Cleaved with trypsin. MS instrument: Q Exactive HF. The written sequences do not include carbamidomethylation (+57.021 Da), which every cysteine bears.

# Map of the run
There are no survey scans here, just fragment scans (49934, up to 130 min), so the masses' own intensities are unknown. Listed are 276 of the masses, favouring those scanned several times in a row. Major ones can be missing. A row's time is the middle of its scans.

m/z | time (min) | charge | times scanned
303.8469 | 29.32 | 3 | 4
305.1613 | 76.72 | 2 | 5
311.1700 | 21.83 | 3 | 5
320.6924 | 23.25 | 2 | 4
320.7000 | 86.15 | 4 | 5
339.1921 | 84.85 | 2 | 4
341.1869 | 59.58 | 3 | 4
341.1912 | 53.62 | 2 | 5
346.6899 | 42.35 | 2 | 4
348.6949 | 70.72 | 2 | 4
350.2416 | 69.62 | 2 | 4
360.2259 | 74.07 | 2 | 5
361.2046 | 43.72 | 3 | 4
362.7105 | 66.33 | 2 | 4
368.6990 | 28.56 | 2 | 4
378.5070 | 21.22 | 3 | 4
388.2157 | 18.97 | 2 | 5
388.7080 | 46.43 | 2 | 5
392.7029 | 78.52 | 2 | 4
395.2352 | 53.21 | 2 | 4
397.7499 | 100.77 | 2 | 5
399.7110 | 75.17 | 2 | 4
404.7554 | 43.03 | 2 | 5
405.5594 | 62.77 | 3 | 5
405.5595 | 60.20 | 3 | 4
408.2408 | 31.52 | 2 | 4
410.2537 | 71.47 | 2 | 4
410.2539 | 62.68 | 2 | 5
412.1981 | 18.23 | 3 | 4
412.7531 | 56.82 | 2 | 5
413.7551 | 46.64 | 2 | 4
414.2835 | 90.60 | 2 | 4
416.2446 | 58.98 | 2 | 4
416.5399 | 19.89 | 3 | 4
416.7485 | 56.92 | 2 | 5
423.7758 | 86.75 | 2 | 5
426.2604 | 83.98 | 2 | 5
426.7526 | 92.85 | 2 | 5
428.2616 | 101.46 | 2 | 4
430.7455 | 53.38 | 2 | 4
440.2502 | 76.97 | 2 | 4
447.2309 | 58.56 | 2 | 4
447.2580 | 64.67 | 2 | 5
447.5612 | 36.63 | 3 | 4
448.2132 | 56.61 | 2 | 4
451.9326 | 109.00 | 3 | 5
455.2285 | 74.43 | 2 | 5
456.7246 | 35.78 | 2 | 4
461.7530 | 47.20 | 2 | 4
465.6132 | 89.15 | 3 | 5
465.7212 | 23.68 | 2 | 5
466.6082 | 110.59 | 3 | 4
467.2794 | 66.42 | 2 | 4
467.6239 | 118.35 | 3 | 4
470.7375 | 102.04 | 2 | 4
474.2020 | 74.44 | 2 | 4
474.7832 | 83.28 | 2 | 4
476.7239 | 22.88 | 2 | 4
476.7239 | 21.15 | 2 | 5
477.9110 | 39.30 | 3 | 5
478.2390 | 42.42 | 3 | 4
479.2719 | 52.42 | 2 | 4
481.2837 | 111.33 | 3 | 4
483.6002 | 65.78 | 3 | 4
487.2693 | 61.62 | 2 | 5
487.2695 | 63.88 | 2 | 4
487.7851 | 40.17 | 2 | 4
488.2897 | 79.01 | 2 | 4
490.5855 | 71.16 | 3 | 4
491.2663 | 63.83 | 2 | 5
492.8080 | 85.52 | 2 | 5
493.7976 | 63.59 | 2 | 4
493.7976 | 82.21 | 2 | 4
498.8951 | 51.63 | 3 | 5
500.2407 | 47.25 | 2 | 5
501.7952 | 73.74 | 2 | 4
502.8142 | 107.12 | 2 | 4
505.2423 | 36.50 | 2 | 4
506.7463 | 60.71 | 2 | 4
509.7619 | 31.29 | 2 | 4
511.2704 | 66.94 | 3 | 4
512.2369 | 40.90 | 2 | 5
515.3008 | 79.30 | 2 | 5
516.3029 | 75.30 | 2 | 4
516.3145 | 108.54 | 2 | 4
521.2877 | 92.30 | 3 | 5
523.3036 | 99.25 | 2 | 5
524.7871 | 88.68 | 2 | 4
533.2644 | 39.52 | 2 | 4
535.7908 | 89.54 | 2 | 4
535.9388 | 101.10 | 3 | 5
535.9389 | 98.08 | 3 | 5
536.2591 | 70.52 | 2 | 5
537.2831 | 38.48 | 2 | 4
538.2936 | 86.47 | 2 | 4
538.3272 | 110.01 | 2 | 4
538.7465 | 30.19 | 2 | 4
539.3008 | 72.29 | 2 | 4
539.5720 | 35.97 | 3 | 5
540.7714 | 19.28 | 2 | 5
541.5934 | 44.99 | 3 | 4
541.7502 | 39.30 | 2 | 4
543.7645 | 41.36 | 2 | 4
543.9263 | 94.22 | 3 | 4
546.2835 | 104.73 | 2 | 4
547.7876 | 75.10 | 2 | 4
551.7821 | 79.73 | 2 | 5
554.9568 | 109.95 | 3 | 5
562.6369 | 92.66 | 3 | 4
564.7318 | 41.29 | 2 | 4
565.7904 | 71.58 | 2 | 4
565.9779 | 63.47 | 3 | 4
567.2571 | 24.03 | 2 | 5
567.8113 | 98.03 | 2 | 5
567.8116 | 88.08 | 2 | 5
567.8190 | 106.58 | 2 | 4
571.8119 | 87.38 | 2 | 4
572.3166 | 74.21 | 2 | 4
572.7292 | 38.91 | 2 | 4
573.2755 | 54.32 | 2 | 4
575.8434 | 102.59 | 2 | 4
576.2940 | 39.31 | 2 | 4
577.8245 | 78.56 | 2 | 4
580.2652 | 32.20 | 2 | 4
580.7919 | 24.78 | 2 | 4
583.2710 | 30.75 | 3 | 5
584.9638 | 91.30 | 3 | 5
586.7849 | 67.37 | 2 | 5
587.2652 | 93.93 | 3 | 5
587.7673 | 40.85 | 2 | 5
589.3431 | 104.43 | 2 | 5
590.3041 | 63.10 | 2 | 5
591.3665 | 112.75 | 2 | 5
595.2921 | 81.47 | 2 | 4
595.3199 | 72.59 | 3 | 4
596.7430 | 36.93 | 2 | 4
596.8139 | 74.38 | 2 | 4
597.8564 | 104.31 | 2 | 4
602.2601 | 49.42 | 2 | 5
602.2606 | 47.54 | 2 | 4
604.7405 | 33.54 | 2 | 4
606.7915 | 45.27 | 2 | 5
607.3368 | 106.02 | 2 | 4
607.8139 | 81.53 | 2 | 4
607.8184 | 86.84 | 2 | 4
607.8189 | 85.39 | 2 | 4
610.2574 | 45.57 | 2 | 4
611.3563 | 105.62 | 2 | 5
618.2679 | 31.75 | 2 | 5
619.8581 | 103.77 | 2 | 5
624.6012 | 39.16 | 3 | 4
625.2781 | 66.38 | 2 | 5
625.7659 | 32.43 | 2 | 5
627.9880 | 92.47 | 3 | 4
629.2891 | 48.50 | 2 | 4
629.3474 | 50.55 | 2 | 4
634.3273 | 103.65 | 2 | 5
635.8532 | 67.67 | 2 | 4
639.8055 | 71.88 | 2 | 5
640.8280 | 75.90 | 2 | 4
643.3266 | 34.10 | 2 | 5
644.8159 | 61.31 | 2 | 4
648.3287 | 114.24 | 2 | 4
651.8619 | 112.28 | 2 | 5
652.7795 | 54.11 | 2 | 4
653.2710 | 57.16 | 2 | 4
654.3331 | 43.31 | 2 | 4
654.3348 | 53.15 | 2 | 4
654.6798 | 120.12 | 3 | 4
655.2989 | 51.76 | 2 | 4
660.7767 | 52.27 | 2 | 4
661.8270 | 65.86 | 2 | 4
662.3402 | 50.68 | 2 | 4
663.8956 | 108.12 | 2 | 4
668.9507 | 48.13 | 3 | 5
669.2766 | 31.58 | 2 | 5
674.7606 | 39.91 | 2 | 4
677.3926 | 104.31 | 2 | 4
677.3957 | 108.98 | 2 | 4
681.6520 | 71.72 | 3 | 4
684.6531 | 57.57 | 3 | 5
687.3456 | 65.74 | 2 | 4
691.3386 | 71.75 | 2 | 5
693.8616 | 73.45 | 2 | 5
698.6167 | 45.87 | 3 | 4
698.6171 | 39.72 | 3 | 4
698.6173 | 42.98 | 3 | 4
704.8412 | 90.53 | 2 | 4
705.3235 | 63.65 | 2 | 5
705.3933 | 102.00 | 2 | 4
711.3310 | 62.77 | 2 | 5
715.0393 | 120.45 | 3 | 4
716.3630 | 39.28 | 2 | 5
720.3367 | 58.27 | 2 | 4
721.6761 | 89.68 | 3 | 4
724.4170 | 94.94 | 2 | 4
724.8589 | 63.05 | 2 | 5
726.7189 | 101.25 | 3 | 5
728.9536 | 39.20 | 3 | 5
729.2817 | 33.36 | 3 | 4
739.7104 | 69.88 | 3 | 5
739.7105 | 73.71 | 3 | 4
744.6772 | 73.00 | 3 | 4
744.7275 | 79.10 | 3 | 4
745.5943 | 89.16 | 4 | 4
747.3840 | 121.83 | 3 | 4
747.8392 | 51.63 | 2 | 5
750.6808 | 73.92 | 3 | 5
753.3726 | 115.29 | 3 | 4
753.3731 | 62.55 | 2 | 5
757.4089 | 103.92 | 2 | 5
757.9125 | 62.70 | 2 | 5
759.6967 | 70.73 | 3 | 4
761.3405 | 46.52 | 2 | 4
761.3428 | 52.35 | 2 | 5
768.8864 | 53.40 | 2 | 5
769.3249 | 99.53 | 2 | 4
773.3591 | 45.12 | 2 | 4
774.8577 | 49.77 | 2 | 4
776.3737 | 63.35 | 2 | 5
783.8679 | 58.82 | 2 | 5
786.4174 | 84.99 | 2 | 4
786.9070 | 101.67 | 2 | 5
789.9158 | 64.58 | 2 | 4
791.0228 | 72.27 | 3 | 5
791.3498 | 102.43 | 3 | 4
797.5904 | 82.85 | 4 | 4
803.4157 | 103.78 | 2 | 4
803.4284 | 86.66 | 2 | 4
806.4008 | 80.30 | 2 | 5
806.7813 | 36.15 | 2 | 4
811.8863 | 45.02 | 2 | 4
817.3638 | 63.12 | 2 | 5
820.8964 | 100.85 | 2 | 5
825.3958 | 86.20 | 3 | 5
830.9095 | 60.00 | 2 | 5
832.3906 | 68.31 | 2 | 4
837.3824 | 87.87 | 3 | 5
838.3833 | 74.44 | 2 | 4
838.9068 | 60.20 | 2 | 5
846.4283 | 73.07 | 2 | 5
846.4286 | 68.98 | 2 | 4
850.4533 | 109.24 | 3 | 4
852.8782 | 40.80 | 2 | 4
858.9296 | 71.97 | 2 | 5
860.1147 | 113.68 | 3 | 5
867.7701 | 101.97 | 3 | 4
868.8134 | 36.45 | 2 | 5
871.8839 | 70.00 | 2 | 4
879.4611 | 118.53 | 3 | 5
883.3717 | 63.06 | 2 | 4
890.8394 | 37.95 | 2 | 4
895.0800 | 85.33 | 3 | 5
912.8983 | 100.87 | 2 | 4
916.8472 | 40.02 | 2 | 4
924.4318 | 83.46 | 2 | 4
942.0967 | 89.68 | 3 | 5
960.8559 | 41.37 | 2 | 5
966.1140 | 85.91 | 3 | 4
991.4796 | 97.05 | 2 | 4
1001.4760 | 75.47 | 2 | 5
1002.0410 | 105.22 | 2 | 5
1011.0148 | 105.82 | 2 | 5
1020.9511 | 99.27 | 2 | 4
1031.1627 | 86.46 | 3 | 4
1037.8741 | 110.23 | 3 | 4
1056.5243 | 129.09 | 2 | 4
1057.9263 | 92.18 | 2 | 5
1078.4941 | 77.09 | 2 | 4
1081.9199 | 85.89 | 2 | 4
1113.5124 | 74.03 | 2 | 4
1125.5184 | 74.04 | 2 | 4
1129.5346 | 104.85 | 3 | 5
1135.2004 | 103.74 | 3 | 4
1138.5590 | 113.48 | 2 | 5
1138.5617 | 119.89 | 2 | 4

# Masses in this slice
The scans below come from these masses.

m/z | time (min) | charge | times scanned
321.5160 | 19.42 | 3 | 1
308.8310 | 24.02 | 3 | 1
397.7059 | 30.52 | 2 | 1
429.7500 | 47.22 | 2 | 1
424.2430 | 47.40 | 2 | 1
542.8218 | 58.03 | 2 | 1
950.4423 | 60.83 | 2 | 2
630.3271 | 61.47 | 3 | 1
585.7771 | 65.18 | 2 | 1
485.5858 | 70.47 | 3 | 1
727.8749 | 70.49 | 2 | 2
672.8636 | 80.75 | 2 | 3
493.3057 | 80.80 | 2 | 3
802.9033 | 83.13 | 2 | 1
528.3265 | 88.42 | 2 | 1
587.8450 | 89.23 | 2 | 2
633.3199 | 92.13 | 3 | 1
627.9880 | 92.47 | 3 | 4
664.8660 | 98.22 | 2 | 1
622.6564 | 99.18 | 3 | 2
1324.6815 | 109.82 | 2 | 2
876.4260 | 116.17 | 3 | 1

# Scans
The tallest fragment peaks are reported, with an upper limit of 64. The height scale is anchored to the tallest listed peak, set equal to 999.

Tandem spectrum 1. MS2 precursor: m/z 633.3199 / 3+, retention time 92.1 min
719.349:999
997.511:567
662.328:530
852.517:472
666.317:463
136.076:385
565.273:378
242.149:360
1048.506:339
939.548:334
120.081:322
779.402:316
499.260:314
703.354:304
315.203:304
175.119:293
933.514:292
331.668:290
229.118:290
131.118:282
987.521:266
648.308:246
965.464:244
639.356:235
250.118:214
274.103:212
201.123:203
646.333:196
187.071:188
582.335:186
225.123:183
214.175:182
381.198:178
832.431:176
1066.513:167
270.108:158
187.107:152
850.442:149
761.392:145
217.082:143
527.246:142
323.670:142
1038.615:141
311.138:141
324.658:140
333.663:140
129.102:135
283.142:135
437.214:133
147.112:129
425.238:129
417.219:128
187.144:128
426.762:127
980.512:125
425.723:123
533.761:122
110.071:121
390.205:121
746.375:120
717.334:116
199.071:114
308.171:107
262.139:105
Assignment: HGLEQTIADTLGPGGIM(diox)R (0.85)
What each peak is: [(110.071, "Imm-H"), (175.119, "y1"), (187.071, "int. AD"), (199.071, "int. DT-18"), (217.082, "int. DT"), (283.142, "b5^2+"), (308.171, "b3"), (324.658, "b6-18^2+"), (331.668, "y6^2+"), (333.663, "b6^2+"), (381.198, "b7-18^2+"), (390.205, "b7^2+"), (425.723, "b8^2+"), (437.214, "b4"), (533.761, "b10^2+"), (565.273, "b5"), (648.308, "b6-18"), (662.328, "y6"), (666.317, "b6"), (719.349, "y7"), (761.392, "b7-18"), (779.402, "b7"), (832.431, "y8"), (850.442, "b8"), (965.464, "b9"), (1048.506, "y10"), (1066.513, "b10")]

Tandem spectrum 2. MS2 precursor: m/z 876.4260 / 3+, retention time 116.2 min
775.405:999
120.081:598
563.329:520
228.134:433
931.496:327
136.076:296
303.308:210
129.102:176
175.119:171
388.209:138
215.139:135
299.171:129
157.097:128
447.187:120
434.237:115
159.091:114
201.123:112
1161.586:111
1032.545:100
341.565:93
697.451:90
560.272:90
Assignment: GVAYAPYADLVWCETGVPDIGFAR (0.90)
What each peak is: [(120.081, "Imm-F"), (129.102, "a2"), (136.076, "Imm-Y"), (157.097, "b2"), (159.091, "Imm-W"), (175.119, "y1"), (228.134, "b3"), (388.209, "y7^2+"), (447.187, "int. PYAD"), (560.272, "int. PYADL"), (563.329, "y5"), (775.405, "y7"), (931.496, "y9"), (1032.545, "y10"), (1161.586, "y11")]

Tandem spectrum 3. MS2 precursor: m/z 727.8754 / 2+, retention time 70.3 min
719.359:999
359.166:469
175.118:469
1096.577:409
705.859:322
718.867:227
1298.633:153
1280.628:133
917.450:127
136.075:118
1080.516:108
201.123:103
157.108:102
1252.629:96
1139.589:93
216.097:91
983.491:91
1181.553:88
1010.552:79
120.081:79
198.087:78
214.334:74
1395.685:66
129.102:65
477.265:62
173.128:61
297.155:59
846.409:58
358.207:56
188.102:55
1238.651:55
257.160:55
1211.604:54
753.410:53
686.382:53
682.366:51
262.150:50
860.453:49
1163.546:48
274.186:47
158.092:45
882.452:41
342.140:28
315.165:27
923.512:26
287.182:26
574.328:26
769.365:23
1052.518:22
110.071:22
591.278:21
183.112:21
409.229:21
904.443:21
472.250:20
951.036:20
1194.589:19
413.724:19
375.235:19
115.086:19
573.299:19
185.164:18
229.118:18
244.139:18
Assignment: RSN(deam)LTLCAYTVR (0.99)
What each peak is: [(136.075, "Imm-Y"), (157.108, "y1-18"), (158.092, "y1-17"), (173.128, "int. TV-28"), (175.118, "y1"), (183.112, "int. TV-18"), (201.123, "int. TV"), (229.118, "int. N(deam)L"), (244.139, "b2"), (257.160, "y2-17"), (274.186, "y2"), (342.140, "b3-17"), (358.207, "y3-17"), (359.166, "b3"), (375.235, "y3"), (472.250, "b4"), (573.299, "b5"), (591.278, "b10^2+"), (686.382, "b6"), (718.867, "precursor-18^2+"), (719.359, "precursor-17^2+"), (769.365, "y6"), (846.409, "b7"), (882.452, "y7"), (917.450, "b8"), (983.491, "y8"), (1052.518, "a9"), (1080.516, "b9"), (1096.577, "y9"), (1163.546, "b10-18"), (1181.553, "b10"), (1194.589, "y10-17"), (1211.604, "y10"), (1252.629, "a11"), (1280.628, "b11"), (1298.633, "y11")]

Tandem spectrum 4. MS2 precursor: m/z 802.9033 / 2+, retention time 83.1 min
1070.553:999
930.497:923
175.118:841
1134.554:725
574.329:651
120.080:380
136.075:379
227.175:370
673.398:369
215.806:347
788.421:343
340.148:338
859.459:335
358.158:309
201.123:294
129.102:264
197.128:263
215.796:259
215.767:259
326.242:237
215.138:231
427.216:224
Assignment: EIDIGM(ox)AADVGTLQR (0.99)
What each peak is: [(175.118, "y1"), (215.138, "a2"), (340.148, "b3-18"), (358.158, "b3"), (574.329, "y5"), (673.398, "y6"), (788.421, "y7"), (859.459, "y8"), (930.497, "y9"), (1070.553, "y11-64"), (1134.554, "y11")]

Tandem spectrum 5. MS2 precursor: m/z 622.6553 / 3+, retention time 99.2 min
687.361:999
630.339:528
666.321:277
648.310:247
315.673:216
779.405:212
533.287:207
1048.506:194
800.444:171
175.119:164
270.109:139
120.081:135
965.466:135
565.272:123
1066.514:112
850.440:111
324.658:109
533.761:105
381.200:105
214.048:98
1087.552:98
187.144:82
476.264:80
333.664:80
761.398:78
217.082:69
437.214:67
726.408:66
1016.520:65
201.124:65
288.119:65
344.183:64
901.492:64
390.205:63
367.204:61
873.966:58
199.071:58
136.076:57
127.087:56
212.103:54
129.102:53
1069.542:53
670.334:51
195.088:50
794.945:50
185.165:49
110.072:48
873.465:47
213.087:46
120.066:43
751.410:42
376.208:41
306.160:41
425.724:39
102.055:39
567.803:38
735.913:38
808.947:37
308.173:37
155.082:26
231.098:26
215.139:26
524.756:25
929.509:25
Compared with scan 1, this peptide measures about 31.99 Da lighter. Shared peaks include that scan's b7, b7^2+, b8, b8^2+, b9, b10, b10^2+ and y1. Moved by the same mass, divided by the ion's charge: scan 1's y6 to 630.339, y6^2+ to 315.673, y7 to 687.361, y8 to 800.444, y10 to 1016.520.
Assignment: HGLEQTIADTLGPGGIMR (0.99)
What each peak is: [(102.055, "Imm-E"), (110.072, "Imm-H"), (127.087, "int. GP-28"), (155.082, "int. GP"), (175.119, "y1"), (187.144, "int. TI-28"), (195.088, "b2"), (199.071, "int. DT-18"), (212.103, "int. GPG"), (215.139, "int. TI"), (217.082, "int. DT"), (270.109, "int. ADT-18"), (288.119, "int. ADT"), (306.160, "y2"), (308.173, "b3"), (315.673, "y6^2+"), (324.658, "b6-18^2+"), (333.664, "b6^2+"), (344.183, "y7^2+"), (381.200, "b7-18^2+"), (390.205, "b7^2+"), (425.724, "b8^2+"), (437.214, "b4"), (476.264, "y4"), (524.756, "b10-18^2+"), (533.287, "y5"), (533.761, "b10^2+"), (565.272, "b5"), (630.339, "y6"), (648.310, "b6-18"), (666.321, "b6"), (670.334, "y7-17"), (687.361, "y7"), (751.410, "a7"), (761.398, "b7-18"), (779.405, "b7"), (800.444, "y8"), (850.440, "b8"), (901.492, "y9"), (965.466, "b9"), (1016.520, "y10"), (1048.506, "b10-18"), (1066.514, "b10"), (1069.542, "y11-18"), (1087.552, "y11")]

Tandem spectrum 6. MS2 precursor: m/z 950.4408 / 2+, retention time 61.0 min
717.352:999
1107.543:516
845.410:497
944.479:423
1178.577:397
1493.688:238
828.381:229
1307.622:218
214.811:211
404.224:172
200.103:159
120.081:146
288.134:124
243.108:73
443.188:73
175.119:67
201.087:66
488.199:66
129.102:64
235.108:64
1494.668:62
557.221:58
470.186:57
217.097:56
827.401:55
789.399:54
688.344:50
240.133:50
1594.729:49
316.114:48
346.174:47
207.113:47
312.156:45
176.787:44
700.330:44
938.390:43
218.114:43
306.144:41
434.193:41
Assignment: FSATGEEAYVQPTDTQR (0.99)
What each peak is: [(120.081, "Imm-F"), (175.119, "y1"), (201.087, "int. EA"), (207.113, "a2"), (217.097, "b2-18"), (235.108, "b2"), (288.134, "b3-18"), (306.144, "b3"), (316.114, "int. GEE"), (404.224, "y3"), (700.330, "y6-17"), (717.352, "y6"), (827.401, "y7-18"), (828.381, "y7-17"), (845.410, "y7"), (938.390, "b9-18"), (944.479, "y8"), (1107.543, "y9"), (1178.577, "y10"), (1307.622, "y11"), (1493.688, "y13"), (1594.729, "y14")]

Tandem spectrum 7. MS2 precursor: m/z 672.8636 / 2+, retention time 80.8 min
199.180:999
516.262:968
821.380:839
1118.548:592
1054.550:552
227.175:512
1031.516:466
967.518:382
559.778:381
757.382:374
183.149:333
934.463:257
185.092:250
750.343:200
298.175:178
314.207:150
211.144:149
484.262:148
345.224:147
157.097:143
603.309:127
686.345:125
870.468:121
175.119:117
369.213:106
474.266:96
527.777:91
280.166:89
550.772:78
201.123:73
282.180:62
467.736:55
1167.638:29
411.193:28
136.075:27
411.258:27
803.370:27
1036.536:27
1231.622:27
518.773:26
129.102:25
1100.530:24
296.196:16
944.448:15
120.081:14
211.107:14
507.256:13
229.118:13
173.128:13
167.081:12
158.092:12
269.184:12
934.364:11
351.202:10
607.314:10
Assignment: LISPIAM(ox)EEGLR (0.99)
What each peak is: [(157.097, "int. SP-28"), (158.092, "y1-17"), (167.081, "int. SP-18"), (173.128, "int. IS-28"), (175.119, "y1"), (183.149, "int. PI-28"), (185.092, "int. SP"), (199.180, "a2"), (201.123, "int. IS"), (211.144, "int. PI"), (227.175, "b2"), (280.166, "int. ISP-18"), (282.180, "int. PIA"), (296.196, "b3-18"), (298.175, "int. ISP"), (314.207, "b3"), (345.224, "y3"), (369.213, "int. SPIA"), (411.193, "y7^2+"), (411.258, "b4"), (467.736, "y8^2+"), (474.266, "y4"), (484.262, "y9-64^2+"), (507.256, "y9-18^2+"), (516.262, "y9^2+"), (527.777, "y10-64^2+"), (550.772, "y10-18^2+"), (559.778, "y10^2+"), (603.309, "y5"), (607.314, "y11-18^2+"), (686.345, "y6-64"), (750.343, "y6"), (757.382, "y7-64"), (803.370, "y7-18"), (821.380, "y7"), (870.468, "y8-64"), (934.463, "y8"), (967.518, "y9-64"), (1031.516, "y9"), (1054.550, "y10-64"), (1100.530, "y10-18"), (1118.548, "y10"), (1167.638, "y11-64"), (1231.622, "y11")]

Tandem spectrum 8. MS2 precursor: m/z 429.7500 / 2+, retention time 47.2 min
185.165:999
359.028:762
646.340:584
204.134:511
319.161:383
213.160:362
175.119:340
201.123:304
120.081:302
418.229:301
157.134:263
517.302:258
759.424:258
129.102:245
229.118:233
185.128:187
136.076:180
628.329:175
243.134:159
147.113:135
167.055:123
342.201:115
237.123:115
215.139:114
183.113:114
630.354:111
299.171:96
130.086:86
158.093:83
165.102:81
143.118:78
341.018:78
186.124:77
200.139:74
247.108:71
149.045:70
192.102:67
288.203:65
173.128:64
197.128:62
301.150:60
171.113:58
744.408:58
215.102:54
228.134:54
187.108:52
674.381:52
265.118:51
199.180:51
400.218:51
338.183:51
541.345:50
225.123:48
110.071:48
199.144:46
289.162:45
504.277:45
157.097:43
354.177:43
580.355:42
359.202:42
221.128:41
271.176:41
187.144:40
Assignment: VLEVVDGK (0.99)
What each peak is: [(129.102, "y1-18"), (130.086, "y1-17"), (147.113, "y1"), (185.165, "a2"), (186.124, "y2-18"), (187.108, "y2-17"), (199.144, "int. VV"), (201.123, "int. EV-28"), (204.134, "y2"), (213.160, "b2"), (215.102, "int. VD"), (215.139, "int. LE-28"), (225.123, "int. LE-18"), (229.118, "int. EV"), (243.134, "int. LE"), (301.150, "y3-18"), (319.161, "y3"), (342.201, "b3"), (400.218, "y4-18"), (418.229, "y4"), (517.302, "y5"), (628.329, "y6-18"), (646.340, "y6"), (759.424, "y7")]

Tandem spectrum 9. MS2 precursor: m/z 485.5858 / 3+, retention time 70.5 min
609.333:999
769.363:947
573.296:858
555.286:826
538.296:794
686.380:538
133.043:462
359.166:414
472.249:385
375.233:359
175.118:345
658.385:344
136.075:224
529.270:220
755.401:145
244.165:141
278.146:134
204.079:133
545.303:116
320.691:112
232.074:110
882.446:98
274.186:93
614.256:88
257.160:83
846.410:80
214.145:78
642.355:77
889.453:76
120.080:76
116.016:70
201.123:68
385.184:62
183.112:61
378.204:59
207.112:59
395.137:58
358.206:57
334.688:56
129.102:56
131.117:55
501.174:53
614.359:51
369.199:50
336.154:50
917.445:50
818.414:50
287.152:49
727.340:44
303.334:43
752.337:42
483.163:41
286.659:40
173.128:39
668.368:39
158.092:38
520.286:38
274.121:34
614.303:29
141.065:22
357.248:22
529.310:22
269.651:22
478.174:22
Same neutral mass as scan 3, in a different charge state and at about the same time. Shared peaks include scan 3's b6, b7, b8, y1, y2, y3, y6 and y7.
Assignment: RSN(deam)LTLCAYTVR (0.90)
What each peak is: [(133.043, "Imm-C(cam)"), (136.075, "Imm-Y"), (158.092, "y1-17"), (173.128, "int. TV-28"), (175.118, "y1"), (183.112, "int. TV-18"), (201.123, "int. TV"), (204.079, "int. CA-28"), (232.074, "int. CA"), (257.160, "y2-17"), (269.651, "y4^2+"), (274.121, "int. LC"), (274.186, "y2"), (278.146, "b5-18^2+"), (287.152, "b5^2+"), (334.688, "b6-18^2+"), (336.154, "int. AYT"), (358.206, "y3-17"), (359.166, "b3"), (375.233, "y3"), (385.184, "y6^2+"), (395.137, "int. CAY"), (472.249, "b4"), (520.286, "y4-18"), (538.296, "y4"), (545.303, "a5"), (555.286, "b5-18"), (573.296, "b5"), (609.333, "y5"), (658.385, "a6"), (668.368, "b6-18"), (686.380, "b6"), (752.337, "y6-17"), (769.363, "y6"), (818.414, "a7"), (846.410, "b7"), (882.446, "y7"), (889.453, "a8"), (917.445, "b8")]

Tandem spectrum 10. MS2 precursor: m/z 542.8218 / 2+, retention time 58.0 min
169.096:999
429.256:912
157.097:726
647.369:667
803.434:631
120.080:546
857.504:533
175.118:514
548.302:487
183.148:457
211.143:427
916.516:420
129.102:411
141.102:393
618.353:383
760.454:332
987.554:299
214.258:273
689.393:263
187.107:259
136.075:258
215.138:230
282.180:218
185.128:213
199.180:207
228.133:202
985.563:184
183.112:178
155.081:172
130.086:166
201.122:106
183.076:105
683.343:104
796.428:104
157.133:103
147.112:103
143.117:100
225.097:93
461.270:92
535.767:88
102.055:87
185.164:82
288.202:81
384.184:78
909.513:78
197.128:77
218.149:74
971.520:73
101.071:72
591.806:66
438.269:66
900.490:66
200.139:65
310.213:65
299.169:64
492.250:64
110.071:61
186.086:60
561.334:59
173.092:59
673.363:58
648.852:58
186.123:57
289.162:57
Assignment: VGAPLVSGASVK (0.99)
What each peak is: [(129.102, "a2"), (130.086, "y1-17"), (147.112, "y1"), (157.097, "b2"), (200.139, "a3"), (228.133, "b3"), (282.180, "int. APL"), (310.213, "int. PLV"), (429.256, "y9^2+"), (438.269, "b5"), (461.270, "y5"), (548.302, "y6"), (647.369, "y7"), (760.454, "y8"), (857.504, "y9"), (985.563, "y11")]

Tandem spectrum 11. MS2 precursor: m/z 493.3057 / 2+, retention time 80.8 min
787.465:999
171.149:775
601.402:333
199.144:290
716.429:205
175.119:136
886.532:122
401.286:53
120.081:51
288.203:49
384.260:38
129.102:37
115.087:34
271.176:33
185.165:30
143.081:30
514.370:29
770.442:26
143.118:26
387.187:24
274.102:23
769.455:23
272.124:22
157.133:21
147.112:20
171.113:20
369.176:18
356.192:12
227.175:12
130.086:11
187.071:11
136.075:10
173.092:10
Assignment: VVADSILLR (0.99)
What each peak is: [(143.118, "int. VA-28"), (171.113, "int. VA"), (171.149, "a2"), (175.119, "y1"), (187.071, "int. AD"), (199.144, "b2"), (227.175, "int. IL"), (271.176, "y2-17"), (274.102, "int. ADS"), (288.203, "y2"), (384.260, "y3-17"), (387.187, "int. ADSI"), (401.286, "y3"), (514.370, "y4"), (601.402, "y5"), (716.429, "y6"), (769.455, "y7-18"), (770.442, "y7-17"), (787.465, "y7"), (886.532, "y8")]

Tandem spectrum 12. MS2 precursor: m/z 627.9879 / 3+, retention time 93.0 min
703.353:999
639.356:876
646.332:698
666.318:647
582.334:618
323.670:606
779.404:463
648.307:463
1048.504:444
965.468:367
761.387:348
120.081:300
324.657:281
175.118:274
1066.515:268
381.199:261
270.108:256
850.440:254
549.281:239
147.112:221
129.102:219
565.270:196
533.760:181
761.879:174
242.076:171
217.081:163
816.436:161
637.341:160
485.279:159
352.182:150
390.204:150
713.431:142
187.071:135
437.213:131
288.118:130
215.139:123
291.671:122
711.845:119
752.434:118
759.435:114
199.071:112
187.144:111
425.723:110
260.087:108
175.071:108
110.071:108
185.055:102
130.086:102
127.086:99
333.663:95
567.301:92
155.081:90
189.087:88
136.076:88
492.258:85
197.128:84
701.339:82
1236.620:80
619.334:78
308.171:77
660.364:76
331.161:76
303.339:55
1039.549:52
Against scan 5, this peptide measures about 16.00 Da heavier. The peaks in common include that scan's b7, b7^2+, b8, b8^2+, b9, b10, b10^2+ and y1. Moved by the same mass, divided by the ion's charge: that scan's y4 to 492.258, y5 to 549.281, y6 to 646.332, y6^2+ to 323.670, y7 to 703.353.
Assignment: HGLEQTIADTLGPGGIM(ox)R (0.99)
What each peak is: [(110.071, "Imm-H"), (127.086, "int. GP-28"), (155.081, "int. GP"), (175.118, "y1"), (187.071, "int. AD"), (187.144, "int. TI-28"), (189.087, "int. DT-28"), (197.128, "int. TI-18"), (199.071, "int. DT-18"), (215.139, "int. TI"), (217.081, "int. DT"), (270.108, "int. ADT-18"), (288.118, "int. ADT"), (291.671, "y6-64^2+"), (308.171, "b3"), (323.670, "y6^2+"), (324.657, "b6-18^2+"), (333.663, "b6^2+"), (352.182, "y7^2+"), (381.199, "b7-18^2+"), (390.204, "b7^2+"), (425.723, "b8^2+"), (437.213, "b4"), (485.279, "y5-64"), (492.258, "y4"), (533.760, "b10^2+"), (549.281, "y5"), (565.270, "b5"), (582.334, "y6-64"), (639.356, "y7-64"), (646.332, "y6"), (648.307, "b6-18"), (666.318, "b6"), (703.353, "y7"), (752.434, "y8-64"), (761.387, "b7-18"), (779.404, "b7"), (816.436, "y8"), (850.440, "b8"), (965.468, "b9"), (1039.549, "y11-64"), (1048.504, "b10-18"), (1066.515, "b10"), (1236.620, "b12")]

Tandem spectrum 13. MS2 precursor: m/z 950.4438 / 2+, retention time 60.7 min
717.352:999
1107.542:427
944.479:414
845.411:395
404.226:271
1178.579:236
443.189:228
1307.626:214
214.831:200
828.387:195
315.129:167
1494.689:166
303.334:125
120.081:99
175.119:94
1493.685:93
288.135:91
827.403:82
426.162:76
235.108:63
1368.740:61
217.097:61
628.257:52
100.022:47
The same precursor as scan 6 and at about the same time. The peaks in common include that scan's y3, y6, y7, y8, y9, y10, y11 and y13.
Assignment: FSATGEEAYVQPTDTQR (0.99)
What each peak is: [(120.081, "Imm-F"), (175.119, "y1"), (217.097, "b2-18"), (235.108, "b2"), (288.135, "b3-18"), (404.226, "y3"), (717.352, "y6"), (827.403, "y7-18"), (828.387, "y7-17"), (845.411, "y7"), (944.479, "y8"), (1107.542, "y9"), (1178.579, "y10"), (1307.626, "y11"), (1493.685, "y13"), (1494.689, "y13 13C")]

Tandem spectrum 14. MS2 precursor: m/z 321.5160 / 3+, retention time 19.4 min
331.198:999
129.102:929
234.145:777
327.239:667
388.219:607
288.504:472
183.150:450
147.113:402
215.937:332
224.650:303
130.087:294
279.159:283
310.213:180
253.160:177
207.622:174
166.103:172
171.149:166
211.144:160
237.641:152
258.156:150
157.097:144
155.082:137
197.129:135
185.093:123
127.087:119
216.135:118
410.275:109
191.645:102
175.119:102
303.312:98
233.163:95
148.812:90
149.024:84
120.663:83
Assignment: KVVM(ox)TGPSK (0.99)
What each peak is: [(127.087, "int. GP-28"), (129.102, "y1-18"), (130.087, "y1-17"), (147.113, "y1"), (155.082, "int. GP"), (157.097, "y3-18^2+"), (166.103, "y3^2+"), (185.093, "int. PS"), (211.144, "b2-17"), (216.135, "y2-18"), (234.145, "y2"), (237.641, "b4^2+"), (279.159, "b5-18^2+"), (310.213, "b3-17"), (327.239, "b3"), (331.198, "y3"), (388.219, "y4"), (410.275, "b4-64")]

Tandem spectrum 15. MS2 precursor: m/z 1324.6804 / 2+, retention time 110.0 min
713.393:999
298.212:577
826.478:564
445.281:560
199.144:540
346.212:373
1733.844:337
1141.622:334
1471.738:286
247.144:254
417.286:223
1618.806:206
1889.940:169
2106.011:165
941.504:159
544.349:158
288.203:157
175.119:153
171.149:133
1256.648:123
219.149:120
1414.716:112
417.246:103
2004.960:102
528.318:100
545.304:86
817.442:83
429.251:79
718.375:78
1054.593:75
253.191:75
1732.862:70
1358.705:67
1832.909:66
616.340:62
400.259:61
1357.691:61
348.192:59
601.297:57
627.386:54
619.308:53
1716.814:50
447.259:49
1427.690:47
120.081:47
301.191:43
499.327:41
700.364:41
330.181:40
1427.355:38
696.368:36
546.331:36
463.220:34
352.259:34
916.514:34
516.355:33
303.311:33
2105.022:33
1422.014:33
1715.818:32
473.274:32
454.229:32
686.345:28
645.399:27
Assignment: VVVFVTDGVNFGGTDSLDLPAQELR (0.75)
What each peak is: [(120.081, "Imm-F"), (171.149, "a2"), (175.119, "y1"), (199.144, "b2"), (219.149, "int. VF-28"), (247.144, "int. VF"), (288.203, "y2"), (298.212, "b3"), (330.181, "int. FVT-18"), (346.212, "int. VVF"), (348.192, "int. FVT"), (417.246, "y3"), (417.286, "a4"), (445.281, "b4"), (447.259, "int. VFVT"), (463.220, "int. FVTD"), (516.355, "a5"), (544.349, "b5"), (545.304, "y4"), (616.340, "y5"), (627.386, "b6-18"), (645.399, "b6"), (696.368, "y6-17"), (713.393, "y6"), (817.442, "b8"), (826.478, "y7"), (916.514, "b9"), (941.504, "y8"), (1054.593, "y9"), (1141.622, "y10"), (1256.648, "y11"), (1357.691, "y12"), (1358.705, "y12 13C"), (1414.716, "y13"), (1471.738, "y14"), (1618.806, "y15"), (1715.818, "y16-17"), (1716.814, "y16-17 13C"), (1732.862, "y16"), (2105.022, "y20")]

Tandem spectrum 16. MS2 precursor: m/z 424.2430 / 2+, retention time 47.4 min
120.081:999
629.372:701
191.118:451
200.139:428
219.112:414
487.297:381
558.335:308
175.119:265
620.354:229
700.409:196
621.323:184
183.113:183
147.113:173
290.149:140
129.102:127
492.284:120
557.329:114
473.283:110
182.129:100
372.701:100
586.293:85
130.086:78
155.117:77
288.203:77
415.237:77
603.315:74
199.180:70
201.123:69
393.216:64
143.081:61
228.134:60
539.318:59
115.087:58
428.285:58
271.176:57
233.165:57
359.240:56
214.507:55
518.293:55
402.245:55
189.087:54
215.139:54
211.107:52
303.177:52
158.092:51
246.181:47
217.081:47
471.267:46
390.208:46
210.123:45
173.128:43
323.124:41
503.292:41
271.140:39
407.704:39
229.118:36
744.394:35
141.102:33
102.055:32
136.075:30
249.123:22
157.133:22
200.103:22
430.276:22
Assignment: FAAAGAAIR (0.99)
What each peak is: [(115.087, "int. AA-28"), (120.081, "Imm-F"), (143.081, "int. AA"), (158.092, "y1-17"), (175.119, "y1"), (191.118, "a2"), (200.103, "int. AAG"), (219.112, "b2"), (271.140, "int. AAAG"), (271.176, "y2-17"), (288.203, "y2"), (290.149, "b3"), (359.240, "y3"), (415.237, "precursor-18^2+"), (430.276, "y4"), (487.297, "y5"), (558.335, "y6"), (629.372, "y7"), (700.409, "y8")]

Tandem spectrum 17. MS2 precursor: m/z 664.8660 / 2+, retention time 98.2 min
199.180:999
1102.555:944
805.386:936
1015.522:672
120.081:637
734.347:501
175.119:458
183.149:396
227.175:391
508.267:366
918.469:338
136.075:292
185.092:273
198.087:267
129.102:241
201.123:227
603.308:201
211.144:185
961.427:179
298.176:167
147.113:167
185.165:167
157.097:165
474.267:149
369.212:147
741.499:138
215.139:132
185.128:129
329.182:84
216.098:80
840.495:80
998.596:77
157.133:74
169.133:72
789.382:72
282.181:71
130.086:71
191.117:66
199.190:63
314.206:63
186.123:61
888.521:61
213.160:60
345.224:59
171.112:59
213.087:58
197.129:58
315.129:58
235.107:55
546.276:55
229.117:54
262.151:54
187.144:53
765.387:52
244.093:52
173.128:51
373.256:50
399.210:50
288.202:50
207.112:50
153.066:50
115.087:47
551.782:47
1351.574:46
Compared with scan 7, this peptide measures about 16.00 Da lighter. The peaks in common include that scan's b2, b3, y1, y3, y4 and y5. Moved by the same mass, divided by the ion's charge: scan 7's y6 to 734.347, y7 to 805.386, y8 to 918.469, y9 to 1015.522, y9^2+ to 508.267.
Assignment: LISPIAMEEGLR (0.99)
What each peak is: [(157.097, "int. SP-28"), (157.133, "int. IA-28"), (171.112, "int. GL"), (173.128, "int. IS-28"), (175.119, "y1"), (183.149, "int. PI-28"), (185.092, "int. SP"), (185.128, "int. IA"), (199.180, "a2"), (201.123, "int. IS"), (211.144, "int. PI"), (227.175, "b2"), (282.181, "int. PIA"), (288.202, "y2"), (298.176, "int. ISP"), (314.206, "b3"), (345.224, "y3"), (369.212, "int. SPIA"), (474.267, "y4"), (508.267, "y9^2+"), (551.782, "y10^2+"), (603.308, "y5"), (734.347, "y6"), (805.386, "y7"), (918.469, "y8"), (1015.522, "y9"), (1102.555, "y10")]

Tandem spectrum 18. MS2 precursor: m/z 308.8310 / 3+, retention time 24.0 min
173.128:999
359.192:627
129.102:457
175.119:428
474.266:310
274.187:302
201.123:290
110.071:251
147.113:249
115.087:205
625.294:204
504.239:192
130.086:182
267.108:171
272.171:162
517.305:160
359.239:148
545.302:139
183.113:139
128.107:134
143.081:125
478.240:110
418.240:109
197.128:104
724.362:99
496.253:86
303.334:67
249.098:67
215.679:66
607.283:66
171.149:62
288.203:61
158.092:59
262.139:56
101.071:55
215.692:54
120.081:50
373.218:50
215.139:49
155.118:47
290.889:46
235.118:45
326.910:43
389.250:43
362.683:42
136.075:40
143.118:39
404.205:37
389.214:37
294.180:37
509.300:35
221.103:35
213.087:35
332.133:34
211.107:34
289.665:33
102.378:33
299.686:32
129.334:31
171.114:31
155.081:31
Assignment: VTVEHPDK (0.99)
What each peak is: [(110.071, "Imm-H"), (129.102, "y1-18"), (130.086, "y1-17"), (147.113, "y1"), (173.128, "a2"), (183.113, "b2-18"), (201.123, "b2"), (213.087, "int. PD"), (235.118, "int. HP"), (249.098, "int. EH-18"), (262.139, "y2"), (267.108, "int. EH"), (359.192, "y3"), (362.683, "y6^2+"), (404.205, "y7-18^2+"), (478.240, "y4-18"), (496.253, "y4"), (607.283, "y5-18"), (625.294, "y5"), (724.362, "y6")]

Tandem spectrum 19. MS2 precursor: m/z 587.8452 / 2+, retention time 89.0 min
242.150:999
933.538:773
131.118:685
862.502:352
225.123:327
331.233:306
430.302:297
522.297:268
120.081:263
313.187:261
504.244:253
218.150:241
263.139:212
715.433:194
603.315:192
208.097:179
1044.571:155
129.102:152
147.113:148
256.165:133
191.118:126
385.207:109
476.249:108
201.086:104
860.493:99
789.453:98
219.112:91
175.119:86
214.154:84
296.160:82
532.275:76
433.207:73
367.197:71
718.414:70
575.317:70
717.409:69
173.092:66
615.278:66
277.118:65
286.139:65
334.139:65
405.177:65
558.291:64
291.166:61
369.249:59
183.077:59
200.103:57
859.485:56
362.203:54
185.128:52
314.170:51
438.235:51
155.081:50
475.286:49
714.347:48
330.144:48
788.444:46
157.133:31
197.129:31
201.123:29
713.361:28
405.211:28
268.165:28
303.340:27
Assignment: LQAFEGVVIAK (0.99)
What each peak is: [(120.081, "Imm-F"), (129.102, "y1-18"), (147.113, "y1"), (157.133, "int. IA-28"), (185.128, "int. IA"), (191.118, "int. AF-28"), (200.103, "int. QA"), (201.123, "y2-17"), (214.154, "a2"), (218.150, "y2"), (219.112, "int. AF"), (225.123, "b2-17"), (242.150, "b2"), (256.165, "int. GVV"), (277.118, "int. FE"), (286.139, "int. EGV"), (296.160, "b3-17"), (313.187, "b3"), (331.233, "y3"), (334.139, "int. FEG"), (369.249, "int. GVVI"), (385.207, "int. EGVV"), (405.177, "int. AFEG"), (430.302, "y4"), (433.207, "int. FEGV"), (522.297, "y10-18^2+"), (715.433, "y7"), (862.502, "y8"), (933.538, "y9"), (1044.571, "y10-17")]

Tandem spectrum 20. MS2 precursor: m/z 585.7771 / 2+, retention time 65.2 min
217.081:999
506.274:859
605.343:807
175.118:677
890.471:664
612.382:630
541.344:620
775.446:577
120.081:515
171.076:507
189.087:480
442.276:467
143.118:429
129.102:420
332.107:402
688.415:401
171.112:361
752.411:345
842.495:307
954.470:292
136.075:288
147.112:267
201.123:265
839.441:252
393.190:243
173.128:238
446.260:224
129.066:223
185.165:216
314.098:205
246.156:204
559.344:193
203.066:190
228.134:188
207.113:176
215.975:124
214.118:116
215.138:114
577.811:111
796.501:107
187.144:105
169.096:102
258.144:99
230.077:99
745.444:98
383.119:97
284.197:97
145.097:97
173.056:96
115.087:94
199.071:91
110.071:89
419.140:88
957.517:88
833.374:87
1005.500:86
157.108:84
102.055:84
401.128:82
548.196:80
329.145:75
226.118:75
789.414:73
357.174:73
Assignment: TDDSFVIM(ox)AR (0.99)
What each peak is: [(120.081, "Imm-F"), (157.108, "y1-18"), (175.118, "y1"), (189.087, "a2"), (199.071, "b2-18"), (217.081, "b2"), (246.156, "y2"), (314.098, "b3-18"), (332.107, "b3"), (393.190, "y3"), (401.128, "b4-18"), (419.140, "b4"), (442.276, "y4-64"), (506.274, "y4"), (541.344, "y5-64"), (548.196, "b5-18"), (605.343, "y5"), (688.415, "y6-64"), (752.411, "y6"), (775.446, "y7-64"), (839.441, "y7"), (890.471, "y8-64"), (954.470, "y8"), (1005.500, "y9-64")]

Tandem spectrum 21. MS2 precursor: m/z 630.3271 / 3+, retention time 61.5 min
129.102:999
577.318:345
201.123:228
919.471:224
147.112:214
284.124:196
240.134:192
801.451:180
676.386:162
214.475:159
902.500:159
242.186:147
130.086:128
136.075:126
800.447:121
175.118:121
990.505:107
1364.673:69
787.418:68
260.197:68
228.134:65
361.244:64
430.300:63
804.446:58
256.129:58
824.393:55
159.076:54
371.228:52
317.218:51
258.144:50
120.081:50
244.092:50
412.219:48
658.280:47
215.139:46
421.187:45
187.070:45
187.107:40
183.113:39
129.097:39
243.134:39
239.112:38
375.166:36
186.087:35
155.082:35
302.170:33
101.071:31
Assignment: IKPGEPYNADQVSETIK (0.99)
What each peak is: [(101.071, "Imm-Q"), (129.102, "y1-18"), (130.086, "y1-17"), (136.075, "Imm-Y"), (147.112, "y1"), (242.186, "b2"), (260.197, "y2"), (284.124, "int. PGE"), (361.244, "y3"), (375.166, "int. PYN"), (412.219, "int. KPGE"), (577.318, "y5"), (658.280, "int. PGEPYN"), (676.386, "y6"), (787.418, "y7-17"), (804.446, "y7"), (824.393, "y15^2+"), (919.471, "y8"), (990.505, "y9"), (1364.673, "y12")]

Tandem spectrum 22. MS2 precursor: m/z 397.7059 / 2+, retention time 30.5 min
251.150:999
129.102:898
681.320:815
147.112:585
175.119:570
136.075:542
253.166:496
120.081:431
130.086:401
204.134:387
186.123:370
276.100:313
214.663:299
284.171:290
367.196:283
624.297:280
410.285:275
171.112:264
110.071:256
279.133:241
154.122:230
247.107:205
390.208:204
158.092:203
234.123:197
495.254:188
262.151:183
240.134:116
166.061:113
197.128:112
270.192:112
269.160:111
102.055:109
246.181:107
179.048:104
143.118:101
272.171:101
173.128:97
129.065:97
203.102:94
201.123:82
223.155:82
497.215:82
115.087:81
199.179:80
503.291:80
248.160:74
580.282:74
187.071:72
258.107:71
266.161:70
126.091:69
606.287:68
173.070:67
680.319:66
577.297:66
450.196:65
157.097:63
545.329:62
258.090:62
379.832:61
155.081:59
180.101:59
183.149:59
Assignment: LGEGAYGK (0.90)
What each peak is: [(102.055, "Imm-E"), (129.102, "y1-18"), (130.086, "y1-17"), (136.075, "Imm-Y"), (143.118, "a2"), (147.112, "y1"), (171.112, "b2"), (186.123, "y2-18"), (204.134, "y2"), (258.107, "int. EGA"), (367.196, "y3"), (495.254, "y5"), (606.287, "y6-18"), (624.297, "y6"), (681.320, "y7")]

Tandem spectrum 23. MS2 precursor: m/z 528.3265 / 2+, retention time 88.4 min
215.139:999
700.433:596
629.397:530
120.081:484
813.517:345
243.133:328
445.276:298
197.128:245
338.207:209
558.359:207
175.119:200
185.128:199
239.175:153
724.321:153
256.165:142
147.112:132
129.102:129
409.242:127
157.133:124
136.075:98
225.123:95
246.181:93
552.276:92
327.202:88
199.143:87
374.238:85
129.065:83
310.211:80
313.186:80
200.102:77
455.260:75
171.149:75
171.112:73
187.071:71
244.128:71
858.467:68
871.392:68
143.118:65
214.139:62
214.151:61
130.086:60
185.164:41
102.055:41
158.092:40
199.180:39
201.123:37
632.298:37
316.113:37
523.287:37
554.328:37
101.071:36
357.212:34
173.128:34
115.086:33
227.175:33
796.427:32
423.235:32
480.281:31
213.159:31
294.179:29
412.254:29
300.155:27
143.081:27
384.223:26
Assignment: EIIAALAQVK (0.99)
What each peak is: [(101.071, "Imm-Q"), (102.055, "a1"), (115.086, "int. AA-28"), (129.102, "y1-18"), (130.086, "y1-17"), (143.081, "int. AA"), (147.112, "y1"), (157.133, "int. IA-28"), (185.128, "int. IA"), (199.180, "int. II-28"), (200.102, "int. AQ"), (215.139, "a2"), (225.123, "b2-18"), (227.175, "int. II"), (243.133, "b2"), (246.181, "y2"), (256.165, "int. IAA"), (313.186, "int. LAQ"), (327.202, "int. AALA"), (338.207, "b3-18"), (357.212, "y3-17"), (374.238, "y3"), (384.223, "int. ALAQ"), (409.242, "b4-18"), (412.254, "int. LAQV"), (445.276, "y4"), (480.281, "b5-18"), (558.359, "y5"), (629.397, "y6"), (700.433, "y7"), (813.517, "y8")]

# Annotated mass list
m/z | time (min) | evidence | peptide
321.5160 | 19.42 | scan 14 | KVVM(ox)TGPSK
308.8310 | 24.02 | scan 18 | VTVEHPDK
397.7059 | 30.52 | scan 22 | LGEGAYGK
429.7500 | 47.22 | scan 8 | VLEVVDGK
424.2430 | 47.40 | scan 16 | FAAAGAAIR
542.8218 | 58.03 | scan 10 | VGAPLVSGASVK
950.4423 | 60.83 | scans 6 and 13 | FSATGEEAYVQPTDTQR
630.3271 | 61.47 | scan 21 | IKPGEPYNADQVSETIK
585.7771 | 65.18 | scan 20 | TDDSFVIM(ox)AR
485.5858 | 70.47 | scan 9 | RSN(deam)LTLCAYTVR
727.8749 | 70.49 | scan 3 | RSN(deam)LTLCAYTVR
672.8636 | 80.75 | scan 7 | LISPIAM(ox)EEGLR
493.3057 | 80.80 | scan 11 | VVADSILLR
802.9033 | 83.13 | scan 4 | EIDIGM(ox)AADVGTLQR
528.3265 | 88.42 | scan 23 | EIIAALAQVK
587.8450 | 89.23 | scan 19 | LQAFEGVVIAK
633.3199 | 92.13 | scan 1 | HGLEQTIADTLGPGGIM(diox)R
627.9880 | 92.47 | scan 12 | HGLEQTIADTLGPGGIM(ox)R
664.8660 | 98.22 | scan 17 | LISPIAMEEGLR
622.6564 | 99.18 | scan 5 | HGLEQTIADTLGPGGIMR
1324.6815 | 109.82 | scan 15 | VVVFVTDGVNFGGTDSLDLPAQELR (uncertain)
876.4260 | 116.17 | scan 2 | GVAYAPYADLVWCETGVPDIGFAR